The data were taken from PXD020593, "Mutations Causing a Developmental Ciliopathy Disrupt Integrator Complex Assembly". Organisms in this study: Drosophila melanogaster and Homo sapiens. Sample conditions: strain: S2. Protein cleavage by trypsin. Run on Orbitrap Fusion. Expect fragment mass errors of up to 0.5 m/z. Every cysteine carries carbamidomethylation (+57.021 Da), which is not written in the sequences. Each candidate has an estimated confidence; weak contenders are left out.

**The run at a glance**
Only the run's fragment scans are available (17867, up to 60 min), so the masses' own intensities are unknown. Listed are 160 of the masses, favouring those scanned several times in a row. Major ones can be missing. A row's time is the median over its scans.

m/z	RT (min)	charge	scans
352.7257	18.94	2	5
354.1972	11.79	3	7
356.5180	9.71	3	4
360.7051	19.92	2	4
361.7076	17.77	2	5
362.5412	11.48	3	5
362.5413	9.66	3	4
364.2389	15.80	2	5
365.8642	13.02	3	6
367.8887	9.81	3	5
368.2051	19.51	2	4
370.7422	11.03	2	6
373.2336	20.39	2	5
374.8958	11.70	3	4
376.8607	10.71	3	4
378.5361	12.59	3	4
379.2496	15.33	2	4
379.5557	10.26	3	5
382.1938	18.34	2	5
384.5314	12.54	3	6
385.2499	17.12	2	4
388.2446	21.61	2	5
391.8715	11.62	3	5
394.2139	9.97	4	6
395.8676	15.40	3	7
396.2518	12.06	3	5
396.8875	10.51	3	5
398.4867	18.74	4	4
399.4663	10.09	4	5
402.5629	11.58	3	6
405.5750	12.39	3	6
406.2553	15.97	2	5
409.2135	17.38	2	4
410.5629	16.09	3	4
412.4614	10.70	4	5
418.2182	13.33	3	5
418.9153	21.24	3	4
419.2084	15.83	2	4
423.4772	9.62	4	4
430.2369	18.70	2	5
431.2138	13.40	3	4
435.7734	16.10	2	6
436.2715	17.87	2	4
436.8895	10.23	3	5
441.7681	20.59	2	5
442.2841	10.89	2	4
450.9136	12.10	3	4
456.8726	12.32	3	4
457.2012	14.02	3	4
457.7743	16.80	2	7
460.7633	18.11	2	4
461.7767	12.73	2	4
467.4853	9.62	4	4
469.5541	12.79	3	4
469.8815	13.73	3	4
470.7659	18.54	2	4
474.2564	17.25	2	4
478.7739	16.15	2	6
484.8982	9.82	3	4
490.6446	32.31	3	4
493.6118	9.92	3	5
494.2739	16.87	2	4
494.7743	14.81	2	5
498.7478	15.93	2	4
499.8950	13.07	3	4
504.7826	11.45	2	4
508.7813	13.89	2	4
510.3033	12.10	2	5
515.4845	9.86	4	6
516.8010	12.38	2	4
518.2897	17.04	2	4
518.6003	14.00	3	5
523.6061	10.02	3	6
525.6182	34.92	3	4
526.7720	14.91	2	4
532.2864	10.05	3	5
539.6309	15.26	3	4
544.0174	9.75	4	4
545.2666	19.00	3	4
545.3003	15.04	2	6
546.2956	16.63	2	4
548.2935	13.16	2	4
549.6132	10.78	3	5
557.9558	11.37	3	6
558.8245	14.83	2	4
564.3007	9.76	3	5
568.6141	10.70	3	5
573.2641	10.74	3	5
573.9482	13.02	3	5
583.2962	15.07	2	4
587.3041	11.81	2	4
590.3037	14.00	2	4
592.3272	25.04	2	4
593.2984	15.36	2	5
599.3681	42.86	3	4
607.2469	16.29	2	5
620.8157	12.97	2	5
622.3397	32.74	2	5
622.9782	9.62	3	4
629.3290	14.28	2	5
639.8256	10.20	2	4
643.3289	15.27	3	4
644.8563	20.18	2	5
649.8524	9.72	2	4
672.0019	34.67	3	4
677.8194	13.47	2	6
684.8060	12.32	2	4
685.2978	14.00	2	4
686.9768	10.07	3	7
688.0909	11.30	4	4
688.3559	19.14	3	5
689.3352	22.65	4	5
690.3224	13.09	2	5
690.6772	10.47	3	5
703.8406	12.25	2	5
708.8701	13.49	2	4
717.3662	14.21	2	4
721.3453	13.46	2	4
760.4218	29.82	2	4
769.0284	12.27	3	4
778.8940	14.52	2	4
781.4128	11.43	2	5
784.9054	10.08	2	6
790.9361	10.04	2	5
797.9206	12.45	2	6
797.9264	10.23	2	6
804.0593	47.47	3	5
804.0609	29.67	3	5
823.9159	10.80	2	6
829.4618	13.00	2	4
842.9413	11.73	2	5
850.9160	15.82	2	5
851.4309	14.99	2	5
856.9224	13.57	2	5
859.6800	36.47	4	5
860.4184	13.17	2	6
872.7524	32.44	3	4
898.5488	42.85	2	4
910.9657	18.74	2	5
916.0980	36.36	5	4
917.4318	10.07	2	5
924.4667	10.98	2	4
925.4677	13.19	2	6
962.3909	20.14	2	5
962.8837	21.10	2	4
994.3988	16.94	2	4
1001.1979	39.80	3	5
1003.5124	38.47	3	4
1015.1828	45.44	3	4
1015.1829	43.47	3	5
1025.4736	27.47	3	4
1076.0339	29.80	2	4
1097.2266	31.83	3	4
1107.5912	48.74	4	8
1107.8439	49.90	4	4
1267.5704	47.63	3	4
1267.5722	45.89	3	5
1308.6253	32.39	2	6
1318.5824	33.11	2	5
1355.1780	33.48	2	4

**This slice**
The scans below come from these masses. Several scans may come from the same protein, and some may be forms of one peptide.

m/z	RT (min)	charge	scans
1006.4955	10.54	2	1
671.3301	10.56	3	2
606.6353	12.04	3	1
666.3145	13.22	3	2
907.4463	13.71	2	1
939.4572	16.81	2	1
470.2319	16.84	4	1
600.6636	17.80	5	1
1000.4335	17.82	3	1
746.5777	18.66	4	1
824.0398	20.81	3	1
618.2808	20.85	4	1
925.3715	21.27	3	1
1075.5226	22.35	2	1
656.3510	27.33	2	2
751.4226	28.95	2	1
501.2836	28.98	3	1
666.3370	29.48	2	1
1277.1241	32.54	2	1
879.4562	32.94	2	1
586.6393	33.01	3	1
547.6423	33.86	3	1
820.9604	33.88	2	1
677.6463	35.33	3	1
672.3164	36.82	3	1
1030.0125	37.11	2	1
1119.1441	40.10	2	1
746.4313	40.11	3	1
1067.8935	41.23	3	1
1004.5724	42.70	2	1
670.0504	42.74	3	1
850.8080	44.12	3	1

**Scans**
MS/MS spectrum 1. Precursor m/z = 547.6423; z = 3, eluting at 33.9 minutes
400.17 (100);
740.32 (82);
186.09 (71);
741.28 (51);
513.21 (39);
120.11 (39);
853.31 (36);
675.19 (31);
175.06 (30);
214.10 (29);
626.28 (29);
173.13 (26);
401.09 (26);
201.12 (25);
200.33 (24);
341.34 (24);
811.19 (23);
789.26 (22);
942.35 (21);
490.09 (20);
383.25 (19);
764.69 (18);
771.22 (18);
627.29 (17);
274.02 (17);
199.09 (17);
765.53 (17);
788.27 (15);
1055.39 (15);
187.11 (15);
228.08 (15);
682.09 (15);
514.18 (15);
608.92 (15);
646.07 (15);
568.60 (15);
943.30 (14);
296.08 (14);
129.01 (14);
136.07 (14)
Assignments: 175.06 = y_1 +R; 400.17 = y_3 +PQ; 513.21 = y_4 +L; 626.28 = y_5 +L; 740.32 = y_6 +N; 853.31 = y_7 +L; 214.10 = b_2 +NV; 490.09 = b_4 +FE; 675.19 = b_6 +AN; 788.27 = b_7 +I; 771.22 = b_7-NH3; 186.09 = a_2; 120.11 = F immonium; 401.09 = y_3 13C; 514.18 = y_4 13C; 741.28 = y_6 13C
Ranking:
1. NVFEANILNLLPQR [0.99]

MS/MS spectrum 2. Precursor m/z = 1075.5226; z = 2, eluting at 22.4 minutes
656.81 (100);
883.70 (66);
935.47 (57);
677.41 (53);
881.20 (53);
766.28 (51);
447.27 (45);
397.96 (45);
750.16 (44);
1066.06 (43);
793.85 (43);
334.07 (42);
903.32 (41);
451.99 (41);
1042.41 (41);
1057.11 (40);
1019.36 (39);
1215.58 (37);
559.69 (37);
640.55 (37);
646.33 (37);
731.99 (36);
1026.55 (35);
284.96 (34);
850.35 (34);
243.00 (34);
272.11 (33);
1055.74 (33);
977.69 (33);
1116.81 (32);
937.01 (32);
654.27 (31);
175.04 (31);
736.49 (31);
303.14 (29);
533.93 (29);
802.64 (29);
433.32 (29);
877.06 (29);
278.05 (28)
Assignments: nothing assigned
Ranking: unidentified

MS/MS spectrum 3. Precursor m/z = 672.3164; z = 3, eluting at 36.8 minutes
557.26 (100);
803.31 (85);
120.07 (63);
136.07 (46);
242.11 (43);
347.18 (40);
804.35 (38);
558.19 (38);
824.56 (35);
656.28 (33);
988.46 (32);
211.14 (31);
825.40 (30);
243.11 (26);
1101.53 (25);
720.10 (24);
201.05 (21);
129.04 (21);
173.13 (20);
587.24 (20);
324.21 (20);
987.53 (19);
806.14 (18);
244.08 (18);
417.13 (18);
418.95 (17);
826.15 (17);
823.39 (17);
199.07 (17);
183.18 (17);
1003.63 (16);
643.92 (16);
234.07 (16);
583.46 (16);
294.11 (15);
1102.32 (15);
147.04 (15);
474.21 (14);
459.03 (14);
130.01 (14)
Assignments: 147.04 = y_1 +K; 234.07 = y_2 +S; 347.18 = y_3 +I; 557.26 = y_5 +PI; 656.28 = y_6 +V; 803.31 = y_7 +F; 1003.63 = y_9 +SI; 418.95 = b_4; 720.10 = b_7 +DDA; 129.04 = y_1-H2O; 120.07 = F immonium; 136.07 = Y immonium; 558.19 = y_5 13C; 804.35 = y_7 13C
Ranking:
1. DGMDDDAYESIFVPIISK [0.99]

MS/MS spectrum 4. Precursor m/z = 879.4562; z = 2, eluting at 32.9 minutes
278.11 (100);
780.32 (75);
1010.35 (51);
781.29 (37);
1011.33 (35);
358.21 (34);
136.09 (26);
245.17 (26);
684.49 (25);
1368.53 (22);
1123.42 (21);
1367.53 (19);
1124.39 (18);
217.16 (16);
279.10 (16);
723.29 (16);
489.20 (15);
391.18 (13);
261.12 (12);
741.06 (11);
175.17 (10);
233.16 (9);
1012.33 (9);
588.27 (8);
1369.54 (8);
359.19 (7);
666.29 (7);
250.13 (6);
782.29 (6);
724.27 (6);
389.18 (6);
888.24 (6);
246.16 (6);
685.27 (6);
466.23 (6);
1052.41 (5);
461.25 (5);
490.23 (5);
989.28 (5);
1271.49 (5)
Assignments: 175.17 = y_1 +R; 389.18 = y_3 +TI; 666.29 = y_6 +GGY; 723.29 = y_7 +G; 780.32 = y_8 +G; 1010.35 = y_10 +MV; 1123.42 = y_11 +L; 1367.53 = y_13 +PF; 684.49 = y_13++; 741.06 = y_14++ +L; 278.11 = b_2 +YN; 391.18 = b_3 +L; 261.12 = b_2-NH3; 250.13 = a_2; 724.27 = y_7 13C; 781.29 = y_8 13C; 1011.33 = y_10 13C; 1124.39 = y_11 13C
Ranking:
1. YNLPFLMVGGGGYTIR [0.99]

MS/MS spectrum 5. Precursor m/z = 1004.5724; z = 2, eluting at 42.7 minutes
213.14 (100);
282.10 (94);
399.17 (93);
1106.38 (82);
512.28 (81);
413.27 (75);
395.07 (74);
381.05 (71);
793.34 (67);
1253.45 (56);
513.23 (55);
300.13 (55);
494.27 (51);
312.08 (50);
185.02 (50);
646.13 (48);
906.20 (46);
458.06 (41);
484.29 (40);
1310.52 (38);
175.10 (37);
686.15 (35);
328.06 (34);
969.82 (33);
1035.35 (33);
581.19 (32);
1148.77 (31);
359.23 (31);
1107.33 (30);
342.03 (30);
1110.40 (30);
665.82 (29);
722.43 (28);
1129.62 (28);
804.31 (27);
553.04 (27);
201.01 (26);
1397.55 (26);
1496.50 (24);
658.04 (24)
Assignments: 359.23 = y_3 +LVK; 646.13 = y_6 +GTE; 793.34 = y_7 +F; 906.20 = y_8 +L; 1035.35 = y_9 +E; 1106.38 = y_10 +A; 1253.45 = y_11 +F; 1310.52 = y_12 +G; 1397.55 = y_13 +S; 1496.50 = y_14 +V; 213.14 = b_2 +VL; 312.08 = b_3 +V; 399.17 = b_4 +S; 512.28 = b_5 +L; 342.03 = y_3-NH3; 381.05 = b_4-H2O; 494.27 = b_5-H2O; 185.02 = a_2; 1107.33 = y_10 13C
Ranking:
1. VLVSLVSGFAELFGTELVK [0.99]

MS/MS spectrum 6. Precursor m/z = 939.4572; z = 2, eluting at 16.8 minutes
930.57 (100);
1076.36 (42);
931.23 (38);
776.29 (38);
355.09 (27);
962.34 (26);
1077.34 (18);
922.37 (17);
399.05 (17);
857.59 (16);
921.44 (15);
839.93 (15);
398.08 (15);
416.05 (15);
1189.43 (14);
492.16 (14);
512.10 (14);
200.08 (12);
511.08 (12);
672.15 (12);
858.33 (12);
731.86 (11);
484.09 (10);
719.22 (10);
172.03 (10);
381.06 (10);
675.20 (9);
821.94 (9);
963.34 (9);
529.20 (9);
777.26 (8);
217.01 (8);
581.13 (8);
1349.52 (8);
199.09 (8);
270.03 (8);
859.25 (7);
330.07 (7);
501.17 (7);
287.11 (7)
Assignments: 355.09 = y_3 +HAK; 492.16 = y_4 +H; 719.22 = y_7 +GGL; 776.29 = y_8 +G; 962.34 = y_9 +W; 1076.36 = y_10 +N; 1189.43 = y_11 +I; 1349.52 = y_12 +C; 675.20 = y_12++; 731.86 = y_13++ +I; 839.93 = y_15++ +SE; 200.08 = b_2 +QA; 287.11 = b_3 +S; 416.05 = b_4 +E; 529.20 = b_5 +I; 270.03 = b_3-NH3; 398.08 = b_4-H2O; 399.05 = b_4-NH3; 511.08 = b_5-H2O; 512.10 = b_5-NH3; 672.15 = b_6-NH3; 172.03 = a_2; 501.17 = a_5; 930.57 = p-H2O++; 931.23 = p-NH3++; 777.26 = y_8 13C; 963.34 = y_9 13C; 1077.34 = y_10 13C
Ranking:
1. QASEICINWGGGLHHAK [0.99]

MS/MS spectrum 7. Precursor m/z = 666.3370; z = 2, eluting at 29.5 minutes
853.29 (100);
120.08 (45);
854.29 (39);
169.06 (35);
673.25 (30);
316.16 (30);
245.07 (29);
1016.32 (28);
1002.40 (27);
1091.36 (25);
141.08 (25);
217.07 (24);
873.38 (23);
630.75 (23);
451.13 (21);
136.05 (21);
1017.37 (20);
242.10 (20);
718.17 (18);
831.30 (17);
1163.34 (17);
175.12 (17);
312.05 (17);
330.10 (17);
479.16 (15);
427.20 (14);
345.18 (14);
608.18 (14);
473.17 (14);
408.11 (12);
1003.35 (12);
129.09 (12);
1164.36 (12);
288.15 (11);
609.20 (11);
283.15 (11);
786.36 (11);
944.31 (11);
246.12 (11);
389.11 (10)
Assignments: 853.29 = y_7; 427.20 = y_7++; 1016.32 = y_8 +Y; 1163.34 = y_9 +F; 630.75 = y_10++ +P; 169.06 = b_2 +AP; 316.16 = b_3 +F; 479.16 = b_4 +Y; 129.09 = y_1-H2O; 141.08 = a_2; 288.15 = a_3; 451.13 = a_4; 120.08 = F immonium; 136.05 = Y immonium; 854.29 = y_7 13C; 1017.37 = y_8 13C; 1164.36 = y_9 13C
Ranking:
1. APFYPFSFEVK [0.99]

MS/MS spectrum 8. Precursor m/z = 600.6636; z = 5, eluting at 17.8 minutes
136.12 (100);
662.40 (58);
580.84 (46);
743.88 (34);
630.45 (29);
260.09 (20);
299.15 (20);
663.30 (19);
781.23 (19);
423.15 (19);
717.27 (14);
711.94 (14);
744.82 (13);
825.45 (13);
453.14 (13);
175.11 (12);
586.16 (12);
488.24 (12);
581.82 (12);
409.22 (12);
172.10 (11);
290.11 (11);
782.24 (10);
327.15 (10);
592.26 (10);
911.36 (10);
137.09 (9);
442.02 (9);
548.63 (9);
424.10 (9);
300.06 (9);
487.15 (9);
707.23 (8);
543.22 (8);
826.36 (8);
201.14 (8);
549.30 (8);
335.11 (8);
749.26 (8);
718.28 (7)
Assignments: 175.11 = y_1 +R; 409.22 = y_3 +PH; 488.24 = y_8++; 580.84 = y_10++ +GQ; 662.40 = y_11++ +Y; 743.88 = y_12++ +Y; 825.45 = y_13++ +Y; 260.09 = b_2 +VC; 423.15 = b_3 +Y; 586.16 = b_4 +Y; 749.26 = b_5 +Y; 911.36 = y_15++ or b_14-H2O++; 136.12 = Y immonium
Ranking:
1. VCYYYDSDIGNYYYGQGHPM(ox)KPHR [0.99]

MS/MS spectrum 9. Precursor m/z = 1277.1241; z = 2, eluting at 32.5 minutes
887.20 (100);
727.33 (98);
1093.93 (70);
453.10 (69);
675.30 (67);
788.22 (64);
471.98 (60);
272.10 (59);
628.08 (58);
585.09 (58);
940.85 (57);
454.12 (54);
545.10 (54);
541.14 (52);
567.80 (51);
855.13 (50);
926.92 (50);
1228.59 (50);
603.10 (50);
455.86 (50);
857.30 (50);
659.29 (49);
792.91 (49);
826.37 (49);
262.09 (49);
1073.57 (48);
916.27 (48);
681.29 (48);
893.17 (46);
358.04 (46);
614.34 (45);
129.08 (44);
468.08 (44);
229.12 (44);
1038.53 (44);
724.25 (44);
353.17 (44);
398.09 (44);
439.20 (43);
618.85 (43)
Assignments: 262.09 = y_2 +SR; 659.29 = y_5 +LM(ox)H; 788.22 = y_6 +E; 887.20 = y_7 +V; 727.33 = y_12++; 792.91 = y_13++ +M; 272.10 = b_3 +GVD; 628.08 = b_6 +LDQ; 724.25 = b_7-NH3; 129.08 = a_2
Ranking:
1. GVDLDQLLDMPNNQLVELM(ox)HSR [0.90]

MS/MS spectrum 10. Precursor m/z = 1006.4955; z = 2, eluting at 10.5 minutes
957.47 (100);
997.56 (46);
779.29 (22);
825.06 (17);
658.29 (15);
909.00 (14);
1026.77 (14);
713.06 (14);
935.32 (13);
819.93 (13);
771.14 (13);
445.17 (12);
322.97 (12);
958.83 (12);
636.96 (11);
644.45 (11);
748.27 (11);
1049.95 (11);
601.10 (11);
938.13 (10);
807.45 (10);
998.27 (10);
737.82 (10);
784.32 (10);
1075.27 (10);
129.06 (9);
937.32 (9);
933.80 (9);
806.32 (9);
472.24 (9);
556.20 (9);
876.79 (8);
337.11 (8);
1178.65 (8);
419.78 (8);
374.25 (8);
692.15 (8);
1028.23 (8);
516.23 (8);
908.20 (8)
Assignments: 374.25 = y_3 +NIK; 445.17 = y_4 +A; 516.23 = y_5 +A; 658.29 = y_7 +AA; 1075.27 = y_12; 938.13 = y_21++; 322.97 = b_3 +HGK; 636.96 = b_6 +NEA; 779.29 = b_8 +AA; 937.32 = b_10 +SA; 784.32 = b_18++; 819.93 = b_19++ +A; 876.79 = b_20++ +N; 129.06 = y_1-H2O; 997.56 = p-H2O++
Ranking:
1. HGKNEAAASAGSSADAAAANIK [0.99]

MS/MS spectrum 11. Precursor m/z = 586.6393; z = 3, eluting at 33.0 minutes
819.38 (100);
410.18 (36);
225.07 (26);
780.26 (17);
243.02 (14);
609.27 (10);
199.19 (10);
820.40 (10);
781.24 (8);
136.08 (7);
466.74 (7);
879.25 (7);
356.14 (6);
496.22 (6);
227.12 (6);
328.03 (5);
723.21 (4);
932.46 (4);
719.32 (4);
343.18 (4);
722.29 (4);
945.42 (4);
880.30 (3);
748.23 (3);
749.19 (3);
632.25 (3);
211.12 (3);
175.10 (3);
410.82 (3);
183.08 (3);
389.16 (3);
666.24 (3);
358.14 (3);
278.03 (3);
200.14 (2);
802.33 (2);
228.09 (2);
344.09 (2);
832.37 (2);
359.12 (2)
Same neutral mass as scan 4, in a different charge state and at about the same time. Shared peaks include that scan's b_2, y_1, y_3, y_6, y_7 and y_8.
Assignments: 175.10 = y_1 +R; 389.16 = y_3 +TI; 609.27 = y_5 +GY; 666.24 = y_6 +G; 723.21 = y_7 +G; 780.26 = y_8 +G; 278.03 = b_2 +YN; 748.23 = b_6; 781.24 = y_8 13C
Ranking:
1. YNLPFLMVGGGGYTIR [0.90]

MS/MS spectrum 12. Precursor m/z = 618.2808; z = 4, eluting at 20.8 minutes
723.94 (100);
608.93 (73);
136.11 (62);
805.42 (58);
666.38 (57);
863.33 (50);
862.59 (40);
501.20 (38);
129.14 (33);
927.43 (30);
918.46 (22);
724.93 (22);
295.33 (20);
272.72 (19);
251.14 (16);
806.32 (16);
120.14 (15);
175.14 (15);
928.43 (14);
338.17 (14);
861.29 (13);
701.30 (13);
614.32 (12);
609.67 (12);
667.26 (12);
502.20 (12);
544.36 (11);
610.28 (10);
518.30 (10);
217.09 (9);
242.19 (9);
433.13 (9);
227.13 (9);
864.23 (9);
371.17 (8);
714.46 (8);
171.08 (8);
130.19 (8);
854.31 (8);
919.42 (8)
Assignments: 175.14 = y_1 +R; 338.17 = y_2 +Y; 501.20 = y_3 +Y; 614.32 = y_4 +L; 701.30 = y_5 +S; 544.36 = y_8++ +RDD; 608.93 = y_9++ +E; 666.38 = y_10++ +D; 723.94 = y_11++ +D; 805.42 = y_12++ +Y; 863.33 = y_13++ +D; 927.43 = y_14++ +E; 242.19 = b_2 +LK; 371.17 = b_3 +E; 518.30 = b_4 +F; 861.29 = b_7 +VED; 918.46 = y_14-H2O++; 120.14 = F immonium; 136.11 = Y immonium; 502.20 = y_3 13C
Ranking:
1. LKEFVEDYDDERDDSLYYR [0.99]

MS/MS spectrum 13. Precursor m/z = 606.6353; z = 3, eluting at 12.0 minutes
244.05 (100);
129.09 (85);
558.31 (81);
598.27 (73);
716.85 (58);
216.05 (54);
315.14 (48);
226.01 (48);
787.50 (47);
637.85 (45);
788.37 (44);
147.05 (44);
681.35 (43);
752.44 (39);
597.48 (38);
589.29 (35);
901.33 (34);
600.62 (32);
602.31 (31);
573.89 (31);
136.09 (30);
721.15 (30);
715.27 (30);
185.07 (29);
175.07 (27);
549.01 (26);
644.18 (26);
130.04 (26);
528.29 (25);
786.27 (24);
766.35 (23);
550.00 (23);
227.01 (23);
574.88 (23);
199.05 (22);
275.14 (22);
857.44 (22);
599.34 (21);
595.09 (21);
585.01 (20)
Assignments: 147.05 = y_1 +K; 275.14 = y_2 +K; 715.27 = y_7; 786.27 = y_8 +A; 901.33 = y_9 +D; 573.89 = y_12++ +SSA; 602.31 = y_13++ +G; 637.85 = y_14++ +A; 681.35 = y_15++ +S; 716.85 = y_16++ +A; 752.44 = y_17++ +A; 244.05 = b_2 +NE; 315.14 = b_3 +A; 129.09 = y_1-H2O; 226.01 = b_2-H2O; 216.05 = a_2; 644.18 = y_6 or a_8; 600.62 = p-H2O+++
Ranking:
1. NEAAASAGSSADAAAANIKK [0.99]

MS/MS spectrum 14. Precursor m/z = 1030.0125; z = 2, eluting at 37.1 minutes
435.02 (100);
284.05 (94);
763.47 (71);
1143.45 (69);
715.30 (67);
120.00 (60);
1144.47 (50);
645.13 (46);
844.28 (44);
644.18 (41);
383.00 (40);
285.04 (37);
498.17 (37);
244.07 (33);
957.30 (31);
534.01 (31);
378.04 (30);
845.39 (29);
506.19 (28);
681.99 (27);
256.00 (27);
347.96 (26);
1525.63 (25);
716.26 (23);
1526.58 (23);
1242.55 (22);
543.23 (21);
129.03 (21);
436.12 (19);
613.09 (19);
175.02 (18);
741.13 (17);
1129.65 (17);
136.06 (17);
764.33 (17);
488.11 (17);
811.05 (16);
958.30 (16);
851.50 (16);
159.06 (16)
Assignments: 175.02 = y_1 +R; 644.18 = y_6; 715.30 = y_7 +A; 844.28 = y_8 +E; 957.30 = y_9 +I; 1143.45 = y_11 +DA; 1242.55 = y_12 +V; 1525.63 = y_14 +PW; 763.47 = y_14++; 378.04 = b_3 +DDF; 435.02 = b_4 +G; 534.01 = b_5 +V; 613.09 = b_6-H2O; 120.00 = F immonium; 159.06 = W immonium; 436.12 = b_4 13C; 716.26 = y_7 13C; 845.39 = y_8 13C; 958.30 = y_9 13C; 1144.47 = y_11 13C; 1526.58 = y_14 13C
Ranking:
1. DDFGVPWVDAIEAPTSIAR [0.99]

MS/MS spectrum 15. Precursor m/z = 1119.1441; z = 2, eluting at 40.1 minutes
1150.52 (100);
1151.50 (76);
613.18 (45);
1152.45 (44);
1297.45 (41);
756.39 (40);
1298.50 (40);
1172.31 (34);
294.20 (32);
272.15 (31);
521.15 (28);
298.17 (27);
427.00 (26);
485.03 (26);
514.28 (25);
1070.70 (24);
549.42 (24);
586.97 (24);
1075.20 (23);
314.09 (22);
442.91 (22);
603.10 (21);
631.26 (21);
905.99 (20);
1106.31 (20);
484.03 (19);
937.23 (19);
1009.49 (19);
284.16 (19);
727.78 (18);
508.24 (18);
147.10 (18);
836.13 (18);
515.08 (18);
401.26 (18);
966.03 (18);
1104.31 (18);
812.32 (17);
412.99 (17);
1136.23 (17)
Assignments: 147.10 = y_1 +K; 756.39 = y_7; 1150.52 = y_11; 1297.45 = y_12 +F; 314.09 = b_3 +LAE; 514.28 = b_5 +AE; 613.18 = b_6 +V; 272.15 = y_3-NH3; 1151.50 = y_11 13C; 1298.50 = y_12 13C
Ranking:
1. LAEAEVLDVFPPVTLQLLAAK [0.90]

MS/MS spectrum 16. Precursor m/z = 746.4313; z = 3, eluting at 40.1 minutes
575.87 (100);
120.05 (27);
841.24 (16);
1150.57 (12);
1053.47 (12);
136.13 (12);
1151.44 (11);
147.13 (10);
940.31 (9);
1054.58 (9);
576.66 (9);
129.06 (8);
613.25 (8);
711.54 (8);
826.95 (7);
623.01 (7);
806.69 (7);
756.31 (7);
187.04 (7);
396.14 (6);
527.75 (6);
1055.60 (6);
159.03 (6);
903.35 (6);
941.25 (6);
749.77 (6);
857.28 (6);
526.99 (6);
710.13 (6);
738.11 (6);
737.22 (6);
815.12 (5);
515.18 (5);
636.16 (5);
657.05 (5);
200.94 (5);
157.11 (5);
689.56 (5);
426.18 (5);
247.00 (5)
Same neutral mass as scan 15, at another charge and at about the same time. Recurring here: that scan's b_6, y_1 and y_11.
Assignments: 147.13 = y_1 +K; 515.18 = y_5; 857.28 = y_8 +TLQ; 1053.47 = y_10 +PV; 1150.57 = y_11 +P; 575.87 = y_11++; 613.25 = b_6; 841.24 = b_8 +LD; 940.31 = b_9 +V; 200.94 = y_2-NH3; 157.11 = a_2; 120.05 = F immonium; 941.25 = b_9 13C; 1054.58 = y_10 13C; 1151.44 = y_11 13C
Ranking:
1. LAEAEVLDVFPPVTLQLLAAK [0.90]

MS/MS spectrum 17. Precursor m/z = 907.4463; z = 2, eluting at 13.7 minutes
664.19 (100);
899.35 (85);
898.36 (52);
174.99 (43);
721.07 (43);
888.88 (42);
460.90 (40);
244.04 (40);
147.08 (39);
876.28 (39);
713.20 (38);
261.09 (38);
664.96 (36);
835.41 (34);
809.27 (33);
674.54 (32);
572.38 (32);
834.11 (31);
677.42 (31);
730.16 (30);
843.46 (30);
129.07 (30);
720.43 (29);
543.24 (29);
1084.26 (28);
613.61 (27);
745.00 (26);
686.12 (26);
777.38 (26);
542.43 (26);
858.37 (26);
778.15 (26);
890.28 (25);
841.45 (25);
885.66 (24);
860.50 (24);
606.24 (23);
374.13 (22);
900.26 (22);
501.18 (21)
Assignments: 147.08 = y_1 +K; 261.09 = y_2 +N; 374.13 = y_3 +L; 730.16 = y_6 +NEL; 501.18 = b_4; 713.20 = b_6 +PD; 1084.26 = b_9 +HAY; 664.19 = b_11++ +NE; 777.38 = b_13++ +LL; 129.07 = y_1-H2O; 542.43 = y_9-H2O++ or b_9++; 898.36 = p-H2O++
Ranking:
1. TENRPDHAYNELLNK [0.99]

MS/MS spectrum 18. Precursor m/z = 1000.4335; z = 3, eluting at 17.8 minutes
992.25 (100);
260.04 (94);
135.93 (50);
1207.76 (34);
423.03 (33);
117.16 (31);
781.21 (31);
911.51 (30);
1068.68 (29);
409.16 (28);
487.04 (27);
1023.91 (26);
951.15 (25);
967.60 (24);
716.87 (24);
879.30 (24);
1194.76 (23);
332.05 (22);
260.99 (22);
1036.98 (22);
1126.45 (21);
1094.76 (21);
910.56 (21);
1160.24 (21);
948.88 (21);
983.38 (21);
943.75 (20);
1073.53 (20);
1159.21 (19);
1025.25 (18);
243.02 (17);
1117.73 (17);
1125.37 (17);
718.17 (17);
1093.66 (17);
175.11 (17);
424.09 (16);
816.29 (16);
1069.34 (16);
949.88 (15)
Same neutral mass as scan 8, in a different charge state and at about the same time. The peaks in common include scan 8's b_2, b_3, y_1 and y_3.
Assignments: 175.11 = y_1 +R; 409.16 = y_3 +PH; 781.21 = y_6 +PM(ox)K; 1160.24 = y_10; 1025.25 = y_17++; 1068.68 = y_18++ +S; 1126.45 = y_19++ +D; 1207.76 = y_20++ +Y; 260.04 = b_2 +VC; 423.03 = b_3 +Y; 951.15 = b_7; 948.88 = b_15++; 967.60 = y_16++ or y_23+++; 135.93 = Y immonium
Ranking:
1. VCYYYDSDIGNYYYGQGHPM(ox)KPHR [0.99]

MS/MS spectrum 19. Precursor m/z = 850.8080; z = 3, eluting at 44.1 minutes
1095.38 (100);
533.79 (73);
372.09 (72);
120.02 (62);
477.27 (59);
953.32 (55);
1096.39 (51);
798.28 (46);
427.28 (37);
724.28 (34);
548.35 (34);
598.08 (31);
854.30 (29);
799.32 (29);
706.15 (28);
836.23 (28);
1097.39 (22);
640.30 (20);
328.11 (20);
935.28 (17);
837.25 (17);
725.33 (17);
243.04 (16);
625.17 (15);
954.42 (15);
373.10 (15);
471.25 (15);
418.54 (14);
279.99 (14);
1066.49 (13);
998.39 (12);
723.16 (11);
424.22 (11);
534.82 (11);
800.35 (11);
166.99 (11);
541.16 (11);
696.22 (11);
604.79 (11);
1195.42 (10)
Assignments: 372.09 = y_3 +PQK; 471.25 = y_4 +V; 798.28 = y_7 +PTE; 998.39 = y_9 +SL; 1095.38 = y_10 +P; 548.35 = y_10++; 604.79 = y_11++ +L; 541.16 = b_5; 640.30 = b_6 +V; 854.30 = b_8 +TL; 953.32 = b_9 +V; 477.27 = b_9++; 1066.49 = b_10 +L; 533.79 = b_10++; 1195.42 = b_11 +E; 598.08 = b_11++; 723.16 = b_7-H2O; 724.28 = b_7-NH3; 836.23 = b_8-H2O; 935.28 = b_9-H2O; 120.02 = F immonium; 373.10 = y_3 13C; 725.33 = b_7-NH3 13C; 837.25 = b_8-H2O 13C; 954.42 = b_9 13C; 1096.39 = y_10 13C
Ranking:
1. NPETVVTLVLEFLPSLPTEVPQK [0.99]

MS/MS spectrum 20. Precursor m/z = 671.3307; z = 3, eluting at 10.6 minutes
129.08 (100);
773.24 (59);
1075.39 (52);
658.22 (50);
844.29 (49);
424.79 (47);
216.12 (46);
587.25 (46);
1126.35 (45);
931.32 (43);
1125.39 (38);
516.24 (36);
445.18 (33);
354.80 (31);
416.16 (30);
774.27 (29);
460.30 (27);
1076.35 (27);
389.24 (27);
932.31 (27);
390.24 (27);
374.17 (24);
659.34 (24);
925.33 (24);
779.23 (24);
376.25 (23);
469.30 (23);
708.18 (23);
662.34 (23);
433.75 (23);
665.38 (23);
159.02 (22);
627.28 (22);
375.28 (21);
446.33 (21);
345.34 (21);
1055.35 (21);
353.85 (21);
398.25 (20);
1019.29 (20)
The same neutral mass as scan 10, in a different charge state and at about the same time. Shared peaks include scan 10's b_8, y_3, y_4, y_5, y_7 and y_12.
Assignments: 374.17 = y_3 +NIK; 445.18 = y_4 +A; 516.24 = y_5 +A; 587.25 = y_6 +A; 658.22 = y_7 +A; 773.24 = y_8 +D; 844.29 = y_9 +A; 931.32 = y_10 +S; 1075.39 = y_12 +GS; 708.18 = b_7; 354.80 = b_7++; 779.23 = b_8 +A; 433.75 = b_9++ +S; 469.30 = b_10++ +A; 665.38 = p-H2O+++; 659.34 = y_7 13C; 774.27 = y_8 13C; 932.31 = y_10 13C; 1076.35 = y_12 13C
Ranking:
1. HGKNEAAASAGSSADAAAANIK [0.99]

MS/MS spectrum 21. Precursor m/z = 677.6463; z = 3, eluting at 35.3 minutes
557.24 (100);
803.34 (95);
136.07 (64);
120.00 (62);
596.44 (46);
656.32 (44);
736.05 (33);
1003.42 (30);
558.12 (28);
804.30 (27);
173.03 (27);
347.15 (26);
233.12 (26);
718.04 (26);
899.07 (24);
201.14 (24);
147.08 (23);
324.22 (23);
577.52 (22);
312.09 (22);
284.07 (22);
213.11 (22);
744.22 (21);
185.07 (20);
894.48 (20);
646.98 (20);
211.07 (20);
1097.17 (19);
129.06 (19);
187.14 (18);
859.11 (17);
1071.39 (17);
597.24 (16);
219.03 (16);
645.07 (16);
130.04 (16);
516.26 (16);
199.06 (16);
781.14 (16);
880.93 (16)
Against scan 3, the neutral mass is about 15.99 Da heavier. Recurring here: that scan's y_1, y_3, y_5, y_6, y_7 and y_9. Shifted by that mass: that scan's b_7 to 736.05.
Assignments: 147.08 = y_1 +K; 347.15 = y_3 +IS; 557.24 = y_5 +PI; 656.32 = y_6 +V; 803.34 = y_7 +F; 1003.42 = y_9 +SI; 173.03 = b_2 +DG; 736.05 = b_7; 899.07 = b_8 +Y; 129.06 = y_1-H2O; 646.98 = b_6-H2O; 718.04 = b_7-H2O; 120.00 = F immonium; 136.07 = Y immonium; 804.30 = y_7 13C
Ranking:
1. DGM(ox)DDDAYESIFVPIISK [0.99]

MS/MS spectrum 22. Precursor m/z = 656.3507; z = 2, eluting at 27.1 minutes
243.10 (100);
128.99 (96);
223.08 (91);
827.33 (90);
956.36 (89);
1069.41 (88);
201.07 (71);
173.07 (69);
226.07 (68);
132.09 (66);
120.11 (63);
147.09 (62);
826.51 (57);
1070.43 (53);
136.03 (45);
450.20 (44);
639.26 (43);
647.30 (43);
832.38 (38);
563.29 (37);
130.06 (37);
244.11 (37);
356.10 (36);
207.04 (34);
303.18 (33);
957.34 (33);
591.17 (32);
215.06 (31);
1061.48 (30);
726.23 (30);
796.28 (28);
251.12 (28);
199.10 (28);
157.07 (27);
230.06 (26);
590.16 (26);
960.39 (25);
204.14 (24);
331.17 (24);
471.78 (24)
Assignments: 147.09 = y_1 +K; 303.18 = y_3 +GV; 450.20 = y_4 +F; 563.29 = y_5 +L; 726.23 = y_6 +Y; 827.33 = y_7 +T; 956.36 = y_8 +E; 1069.41 = y_9 +L; 243.10 = b_2 +NQ; 356.10 = b_3 +L; 128.99 = y_1-H2O; 590.16 = y_10-H2O++; 215.06 = a_2; 647.30 = p-H2O++; 120.11 = F immonium; 136.03 = Y immonium; 957.34 = y_8 13C; 1070.43 = y_9 13C
Ranking:
1. NQLETYLFGVK [0.99]

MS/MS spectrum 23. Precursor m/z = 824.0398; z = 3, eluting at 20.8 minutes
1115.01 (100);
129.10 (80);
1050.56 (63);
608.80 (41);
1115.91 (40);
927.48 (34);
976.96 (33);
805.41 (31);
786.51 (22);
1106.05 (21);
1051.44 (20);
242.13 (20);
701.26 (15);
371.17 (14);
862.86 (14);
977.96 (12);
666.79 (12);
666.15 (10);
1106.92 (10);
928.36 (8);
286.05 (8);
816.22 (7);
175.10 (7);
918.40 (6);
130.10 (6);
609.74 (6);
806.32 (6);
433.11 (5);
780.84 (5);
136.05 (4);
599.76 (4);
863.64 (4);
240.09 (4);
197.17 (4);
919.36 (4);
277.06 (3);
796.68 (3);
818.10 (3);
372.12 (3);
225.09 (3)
Same neutral mass as scan 12, at another charge and at about the same time. The peaks in common include scan 12's b_3, y_1, y_5, y_9++, y_10++, y_12++, y_13++ and y_14++.
Assignments: 175.10 = y_1 +R; 701.26 = y_5; 816.22 = y_6 +D; 608.80 = y_9++ +ERD; 666.79 = y_10++ +D; 805.41 = y_12++ +YD; 862.86 = y_13++ +D; 927.48 = y_14++ +E; 976.96 = y_15++ +V; 1050.56 = y_16++ +F; 1115.01 = y_17++ +E; 786.51 = y_18+++ +K; 242.13 = b_2 +LK; 371.17 = b_3 +E; 599.76 = y_9-H2O++; 918.40 = y_14-H2O++; 1106.05 = y_17-H2O++; 225.09 = b_2-NH3; 818.10 = p-H2O+++; 136.05 = Y immonium; 372.12 = b_3 13C
Ranking:
1. LKEFVEDYDDERDDSLYYR [0.99]

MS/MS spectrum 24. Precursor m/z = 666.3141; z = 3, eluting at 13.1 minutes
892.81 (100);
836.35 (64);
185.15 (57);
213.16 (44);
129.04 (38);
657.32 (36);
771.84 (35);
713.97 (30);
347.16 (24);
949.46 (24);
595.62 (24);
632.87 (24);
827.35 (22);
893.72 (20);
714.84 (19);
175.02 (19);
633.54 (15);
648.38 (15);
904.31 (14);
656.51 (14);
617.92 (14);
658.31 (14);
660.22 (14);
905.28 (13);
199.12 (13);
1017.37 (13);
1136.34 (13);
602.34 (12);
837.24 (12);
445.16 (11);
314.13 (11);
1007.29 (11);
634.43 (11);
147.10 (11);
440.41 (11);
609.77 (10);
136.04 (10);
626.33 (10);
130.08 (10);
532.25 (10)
Assignments: 175.02 = y_1 +R; 347.16 = y_3 +GD; 440.41 = y_7++; 1007.29 = y_8 +Q; 1136.34 = y_9 +E; 632.87 = y_10++ +K; 713.97 = y_11++ +Y; 771.84 = y_12++ +D; 836.35 = y_13++ +E; 892.81 = y_14++ +I; 595.62 = y_14+++; 949.46 = y_15++ +L; 213.16 = b_2 +VL; 445.16 = y_4-NH3; 827.35 = y_13-H2O++; 185.15 = a_2; 136.04 = Y immonium
Ranking:
1. VLIEDYKEQECKN(deam)GDR [0.95]

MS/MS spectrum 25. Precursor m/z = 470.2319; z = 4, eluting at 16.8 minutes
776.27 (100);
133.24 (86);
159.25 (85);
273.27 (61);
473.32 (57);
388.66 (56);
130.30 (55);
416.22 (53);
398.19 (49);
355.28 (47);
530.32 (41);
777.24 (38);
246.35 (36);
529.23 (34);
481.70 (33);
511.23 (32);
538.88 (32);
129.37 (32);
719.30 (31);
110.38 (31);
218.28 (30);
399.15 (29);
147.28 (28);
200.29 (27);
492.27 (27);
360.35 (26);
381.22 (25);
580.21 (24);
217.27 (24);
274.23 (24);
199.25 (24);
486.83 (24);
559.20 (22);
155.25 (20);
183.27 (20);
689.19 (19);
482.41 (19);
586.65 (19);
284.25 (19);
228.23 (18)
Same neutral mass as scan 6, in a different charge state and at about the same time. Recurring here: that scan's b_4, b_5, y_3, y_4, y_7 and y_8.
Assignments: 147.28 = y_1 +K; 218.28 = y_2 +A; 355.28 = y_3 +H; 492.27 = y_4 +H; 719.30 = y_7 +GGL; 360.35 = y_7++; 776.27 = y_8 +G; 388.66 = y_8++; 481.70 = y_9++ +W; 538.88 = y_10++ +N; 416.22 = b_4; 529.23 = b_5 +I; 689.19 = b_6 +C; 580.21 = b_10++; 183.27 = b_2-NH3; 398.19 = b_4-H2O; 200.29 = b_2 or y_2-H2O; 159.25 = W immonium; 777.24 = y_8 13C
Ranking:
1. QASEICINWGGGLHHAK [0.99]

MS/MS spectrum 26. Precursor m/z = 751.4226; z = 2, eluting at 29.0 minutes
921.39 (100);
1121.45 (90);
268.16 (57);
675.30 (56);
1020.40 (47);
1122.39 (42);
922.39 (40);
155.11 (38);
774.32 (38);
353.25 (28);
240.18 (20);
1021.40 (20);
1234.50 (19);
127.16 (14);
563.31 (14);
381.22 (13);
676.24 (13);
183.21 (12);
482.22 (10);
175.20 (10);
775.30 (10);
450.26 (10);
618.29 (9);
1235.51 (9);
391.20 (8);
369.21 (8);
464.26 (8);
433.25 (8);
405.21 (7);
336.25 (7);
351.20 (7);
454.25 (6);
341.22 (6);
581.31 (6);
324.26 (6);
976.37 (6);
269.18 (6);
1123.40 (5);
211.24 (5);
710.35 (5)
Assignments: 175.20 = y_1 +R; 391.20 = y_3 +SE; 618.29 = y_5 +NI; 675.30 = y_6 +G; 774.32 = y_7 +V; 921.39 = y_8 +F; 1020.40 = y_9 +V; 1121.45 = y_10 +T; 1234.50 = y_11 +I; 155.11 = b_2 +GP; 268.16 = b_3 +I; 381.22 = b_4 +I; 482.22 = b_5 +T; 581.31 = b_6 +V; 464.26 = b_5-H2O; 563.31 = b_6-H2O; 710.35 = b_7-H2O; 127.16 = a_2; 240.18 = a_3; 353.25 = a_4; 454.25 = a_5; 676.24 = y_6 13C; 775.30 = y_7 13C; 922.39 = y_8 13C; 1021.40 = y_9 13C; 1122.39 = y_10 13C; 1235.51 = y_11 13C
Ranking:
1. GPIITVFVGNISER [0.99]

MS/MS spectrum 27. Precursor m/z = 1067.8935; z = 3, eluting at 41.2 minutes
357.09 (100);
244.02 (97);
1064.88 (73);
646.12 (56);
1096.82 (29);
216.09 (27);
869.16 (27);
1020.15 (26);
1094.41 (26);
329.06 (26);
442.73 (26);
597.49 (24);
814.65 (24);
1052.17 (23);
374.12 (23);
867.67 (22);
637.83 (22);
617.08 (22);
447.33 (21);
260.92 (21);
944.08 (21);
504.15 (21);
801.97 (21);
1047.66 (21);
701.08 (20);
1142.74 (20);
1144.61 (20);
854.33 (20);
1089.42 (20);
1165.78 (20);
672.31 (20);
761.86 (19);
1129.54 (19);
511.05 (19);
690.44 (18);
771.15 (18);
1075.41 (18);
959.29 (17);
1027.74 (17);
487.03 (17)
Assignments: 374.12 = y_4; 646.12 = y_13++; 1064.88 = y_20++; 1129.54 = y_21++ +E; 244.02 = b_2 +NE; 357.09 = b_3 +L; 504.15 = b_4 +F; 487.03 = b_4-NH3; 216.09 = a_2; 329.06 = a_3
Ranking:
1. NELFLDVLEYVNLLM(ox)SPQGQVLSAHVAGK selected as M+1 [0.80]
2. NELFLDVLEYVN(deam)LLM(ox)SPQGQVLSAHVAGK [0.05]
3. anything else [0.15]
A deamidated peptide is hard to tell from a heavier isotope of the unmodified one.

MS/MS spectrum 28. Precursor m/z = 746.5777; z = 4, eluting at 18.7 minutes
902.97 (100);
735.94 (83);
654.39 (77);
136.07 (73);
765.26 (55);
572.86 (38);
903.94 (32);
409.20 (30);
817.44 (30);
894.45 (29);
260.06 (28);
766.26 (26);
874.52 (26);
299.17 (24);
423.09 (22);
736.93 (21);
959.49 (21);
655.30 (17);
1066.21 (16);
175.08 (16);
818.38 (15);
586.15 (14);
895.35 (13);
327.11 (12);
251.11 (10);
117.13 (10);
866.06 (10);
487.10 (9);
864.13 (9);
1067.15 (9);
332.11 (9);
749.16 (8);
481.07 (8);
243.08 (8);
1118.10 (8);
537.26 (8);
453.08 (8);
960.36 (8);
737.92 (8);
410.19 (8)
Compared with scan 18, the neutral mass is about 16.00 Da lighter. Shared peaks include that scan's b_2, b_3, y_1 and y_3. Moved by the same mass, divided by the ion's charge: that scan's y_6 to 765.26, y_19++ to 1118.10.
Assignments: 175.08 = y_1 +R; 409.20 = y_3 +PH; 537.26 = y_4 +K; 765.26 = y_6 +PM; 959.49 = y_8 +GH; 572.86 = y_10++ +GQ; 654.39 = y_11++ +Y; 735.94 = y_12++ +Y; 817.44 = y_13++ +Y; 874.52 = y_14++ +N; 902.97 = y_15++ +G; 1118.10 = y_19++; 260.06 = b_2 +VC; 423.09 = b_3 +Y; 586.15 = b_4 +Y; 749.16 = b_5 +Y; 1066.21 = b_8 +DSD; 243.08 = b_2-NH3; 136.07 = Y immonium; 410.19 = y_3 13C; 766.26 = y_6 13C; 960.36 = y_8 13C; 1067.15 = b_8 13C
Ranking:
1. VCYYYDSDIGNYYYGQGHPMKPHR [0.99]

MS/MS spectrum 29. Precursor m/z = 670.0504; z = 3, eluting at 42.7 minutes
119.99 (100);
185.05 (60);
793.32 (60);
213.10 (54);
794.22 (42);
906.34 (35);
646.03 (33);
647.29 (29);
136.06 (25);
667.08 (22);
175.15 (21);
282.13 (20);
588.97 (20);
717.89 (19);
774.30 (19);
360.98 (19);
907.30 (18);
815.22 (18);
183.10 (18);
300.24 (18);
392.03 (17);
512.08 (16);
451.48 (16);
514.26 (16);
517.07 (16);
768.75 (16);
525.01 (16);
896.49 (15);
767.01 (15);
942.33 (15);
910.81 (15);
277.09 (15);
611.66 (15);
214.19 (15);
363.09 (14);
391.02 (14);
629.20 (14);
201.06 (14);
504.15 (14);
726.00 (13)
The same neutral mass as scan 5, at another charge and at about the same time. Recurring here: that scan's b_2, b_5, y_6, y_7 and y_8.
Assignments: 588.97 = y_5; 646.03 = y_6 +G; 793.32 = y_7 +F; 906.34 = y_8 +L; 213.10 = b_2 +VL; 512.08 = b_5 +VSL; 451.48 = b_9++; 629.20 = y_6-NH3; 185.05 = a_2; 119.99 = F immonium; 907.30 = y_8 13C
Ranking:
1. VLVSLVSGFAELFGTELVK [0.90]

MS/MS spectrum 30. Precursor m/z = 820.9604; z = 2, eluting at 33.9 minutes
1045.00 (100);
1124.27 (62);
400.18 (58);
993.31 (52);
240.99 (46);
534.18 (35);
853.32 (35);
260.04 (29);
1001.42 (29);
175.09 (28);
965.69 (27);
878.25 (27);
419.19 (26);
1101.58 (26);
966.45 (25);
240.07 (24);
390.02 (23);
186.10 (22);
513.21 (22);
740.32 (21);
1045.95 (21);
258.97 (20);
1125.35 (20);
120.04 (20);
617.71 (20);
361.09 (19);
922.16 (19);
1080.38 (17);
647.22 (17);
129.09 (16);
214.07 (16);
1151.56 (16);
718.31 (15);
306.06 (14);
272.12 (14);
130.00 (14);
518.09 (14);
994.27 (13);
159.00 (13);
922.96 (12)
Same neutral mass as scan 1, at another charge and at about the same time. Shared peaks include that scan's b_2, y_1, y_3, y_4, y_6 and y_7.
Assignments: 175.09 = y_1 +R; 400.18 = y_3 +PQ; 513.21 = y_4 +L; 740.32 = y_6 +NL; 853.32 = y_7 +L; 1080.38 = y_9 +NI; 1151.56 = y_10 +A; 214.07 = b_2 +NV; 361.09 = b_3 +F; 186.10 = a_2; 647.22 = a_6; 120.04 = F immonium
Ranking:
1. NVFEANILNLLPQR [0.99]

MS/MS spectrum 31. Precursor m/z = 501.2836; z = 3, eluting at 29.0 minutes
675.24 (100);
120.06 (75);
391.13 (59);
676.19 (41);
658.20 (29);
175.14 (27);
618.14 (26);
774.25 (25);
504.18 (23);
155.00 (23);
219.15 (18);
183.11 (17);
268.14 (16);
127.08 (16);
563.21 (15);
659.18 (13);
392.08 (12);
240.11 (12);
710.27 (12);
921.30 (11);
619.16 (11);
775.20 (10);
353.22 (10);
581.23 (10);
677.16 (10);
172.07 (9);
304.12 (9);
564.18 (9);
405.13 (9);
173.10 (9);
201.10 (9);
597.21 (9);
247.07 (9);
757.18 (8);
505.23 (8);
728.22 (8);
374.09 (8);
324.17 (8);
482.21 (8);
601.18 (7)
The same neutral mass as scan 26, at another charge and at about the same time. Recurring here: scan 26's b_5, b_6, y_1, y_3, y_5, y_6, y_7 and y_8.
Assignments: 175.14 = y_1 +R; 304.12 = y_2 +E; 391.13 = y_3 +S; 504.18 = y_4 +I; 618.14 = y_5 +N; 675.24 = y_6 +G; 774.25 = y_7 +V; 921.30 = y_8 +F; 155.00 = b_2 +GP; 268.14 = b_3 +I; 482.21 = b_5 +IT; 581.23 = b_6 +V; 728.22 = b_7 +F; 374.09 = y_3-NH3; 601.18 = y_5-NH3; 658.20 = y_6-NH3; 757.18 = y_7-NH3; 563.21 = b_6-H2O; 710.27 = b_7-H2O; 405.13 = b_8-H2O++; 127.08 = a_2; 240.11 = a_3; 353.22 = a_4; 120.06 = F immonium; 392.08 = y_3 13C; 505.23 = y_4 13C; 619.16 = y_5 13C; 659.18 = y_6-NH3 13C; 676.19 = y_6 13C; 775.20 = y_7 13C
Ranking:
1. GPIITVFVGNISER [0.99]

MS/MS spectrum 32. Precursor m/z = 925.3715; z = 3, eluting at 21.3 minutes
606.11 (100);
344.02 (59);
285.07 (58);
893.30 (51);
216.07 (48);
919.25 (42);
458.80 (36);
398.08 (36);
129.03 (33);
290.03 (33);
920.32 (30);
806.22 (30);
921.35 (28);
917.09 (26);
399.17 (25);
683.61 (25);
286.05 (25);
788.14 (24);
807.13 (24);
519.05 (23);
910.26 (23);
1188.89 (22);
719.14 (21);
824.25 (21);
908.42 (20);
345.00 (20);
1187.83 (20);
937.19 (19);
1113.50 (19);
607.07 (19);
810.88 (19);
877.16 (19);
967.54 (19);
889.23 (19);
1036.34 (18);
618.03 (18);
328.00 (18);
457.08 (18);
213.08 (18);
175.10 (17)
Assignments: 175.10 = y_1 +R; 290.03 = y_2 +D; 519.05 = y_4 +ND; 606.11 = y_5 +S; 719.14 = y_6 +I; 806.22 = y_7 +S; 1036.34 = y_9 +DD; 683.61 = y_12++ +TND; 216.07 = b_2 +SQ; 344.02 = b_3 +Q; 457.08 = b_4 +L; 937.19 = b_8; 788.14 = y_7-H2O; 910.26 = y_17-H2O++; 607.07 = y_5 13C
Ranking:
1. SQQLDSYDPDMAGTNDDDSISNDDR [0.99]

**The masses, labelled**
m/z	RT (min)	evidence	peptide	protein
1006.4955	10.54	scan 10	HGKNEAAASAGSSADAAAANIK	BcDNA.LD23634 (Q9V3Y5)
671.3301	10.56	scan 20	HGKNEAAASAGSSADAAAANIK	BcDNA.LD23634 (Q9V3Y5)
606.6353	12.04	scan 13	NEAAASAGSSADAAAANIKK	BcDNA.LD23634 (Q9V3Y5)
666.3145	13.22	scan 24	VLIEDYKEQECKN(deam)GDR	BcDNA.LD23634 (Q9V3Y5)
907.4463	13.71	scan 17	TENRPDHAYNELLNK	Sym
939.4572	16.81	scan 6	QASEICINWGGGLHHAK	HDAC1
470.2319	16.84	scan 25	QASEICINWGGGLHHAK	HDAC1
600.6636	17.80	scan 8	VCYYYDSDIGNYYYGQGHPM(ox)KPHR	HDAC1
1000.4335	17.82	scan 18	VCYYYDSDIGNYYYGQGHPM(ox)KPHR	HDAC1
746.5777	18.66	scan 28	VCYYYDSDIGNYYYGQGHPMKPHR	HDAC1
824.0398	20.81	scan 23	LKEFVEDYDDERDDSLYYR	BcDNA.LD23634 (Q9V3Y5)
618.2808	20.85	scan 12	LKEFVEDYDDERDDSLYYR	BcDNA.LD23634 (Q9V3Y5)
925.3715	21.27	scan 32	SQQLDSYDPDMAGTNDDDSISNDDR	BcDNA.LD23634 (Q9V3Y5)
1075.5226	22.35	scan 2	unassigned	-
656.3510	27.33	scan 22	NQLETYLFGVK	Hsp68
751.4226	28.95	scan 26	GPIITVFVGNISER	BcDNA.LD23634 (Q9V3Y5)
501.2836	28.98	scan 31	GPIITVFVGNISER	BcDNA.LD23634 (Q9V3Y5)
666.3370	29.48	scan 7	APFYPFSFEVK	cbc
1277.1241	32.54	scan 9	GVDLDQLLDMPNNQLVELM(ox)HSR	RpS15
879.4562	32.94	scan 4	YNLPFLMVGGGGYTIR	HDAC1
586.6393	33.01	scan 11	YNLPFLMVGGGGYTIR	HDAC1
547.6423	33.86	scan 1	NVFEANILNLLPQR	HL01515p (Q9VM11)
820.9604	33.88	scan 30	NVFEANILNLLPQR	HL01515p (Q9VM11)
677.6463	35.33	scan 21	DGM(ox)DDDAYESIFVPIISK	HDAC1
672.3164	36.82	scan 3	DGMDDDAYESIFVPIISK	HDAC1
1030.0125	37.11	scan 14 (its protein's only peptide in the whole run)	DDFGVPWVDAIEAPTSIAR	msl-1 (rests on one peptide)
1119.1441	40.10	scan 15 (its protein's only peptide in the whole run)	LAEAEVLDVFPPVTLQLLAAK	cdc6 (rests on one peptide)
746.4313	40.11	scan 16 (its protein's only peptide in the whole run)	LAEAEVLDVFPPVTLQLLAAK	cdc6 (rests on one peptide)
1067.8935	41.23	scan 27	NELFLDVLEYVNLLM(ox)SPQGQVLSAHVAGK selected as M+1 (uncertain)	AP-2mu
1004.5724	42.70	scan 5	VLVSLVSGFAELFGTELVK	cbc
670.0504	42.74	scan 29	VLVSLVSGFAELFGTELVK	cbc
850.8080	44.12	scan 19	NPETVVTLVLEFLPSLPTEVPQK	Sym

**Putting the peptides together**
- Scans 3, 4, 6, 8, 11, 18, 21, 25 and 28: 4 peptides of Histone deacetylase HDAC1 (HDAC1, Q94517). These scans cover residues 9-32, 125-141, 228-245 and 289-304 of its 521 residues.
- Scans 5, 7 and 29: 2 peptides of Protein CLP1 homolog (cbc, Q7K284). These scans cover residues 28-46 and 306-316 of its 423 residues.
- Scans 10, 12, 13, 20, 23, 24, 26, 31 and 32: 6 peptides of BcDNA.LD23634 (BcDNA.LD23634, Q9V3Y5). These scans cover residues 58-71, 134-149, 495-513, 615-639 and 855-877 of its 998 residues.
- Scans 17 and 19: 2 peptides of Symplekin (Sym, Q8MSU4). These scans cover residues 399-421 and 628-642 of its 1165 residues.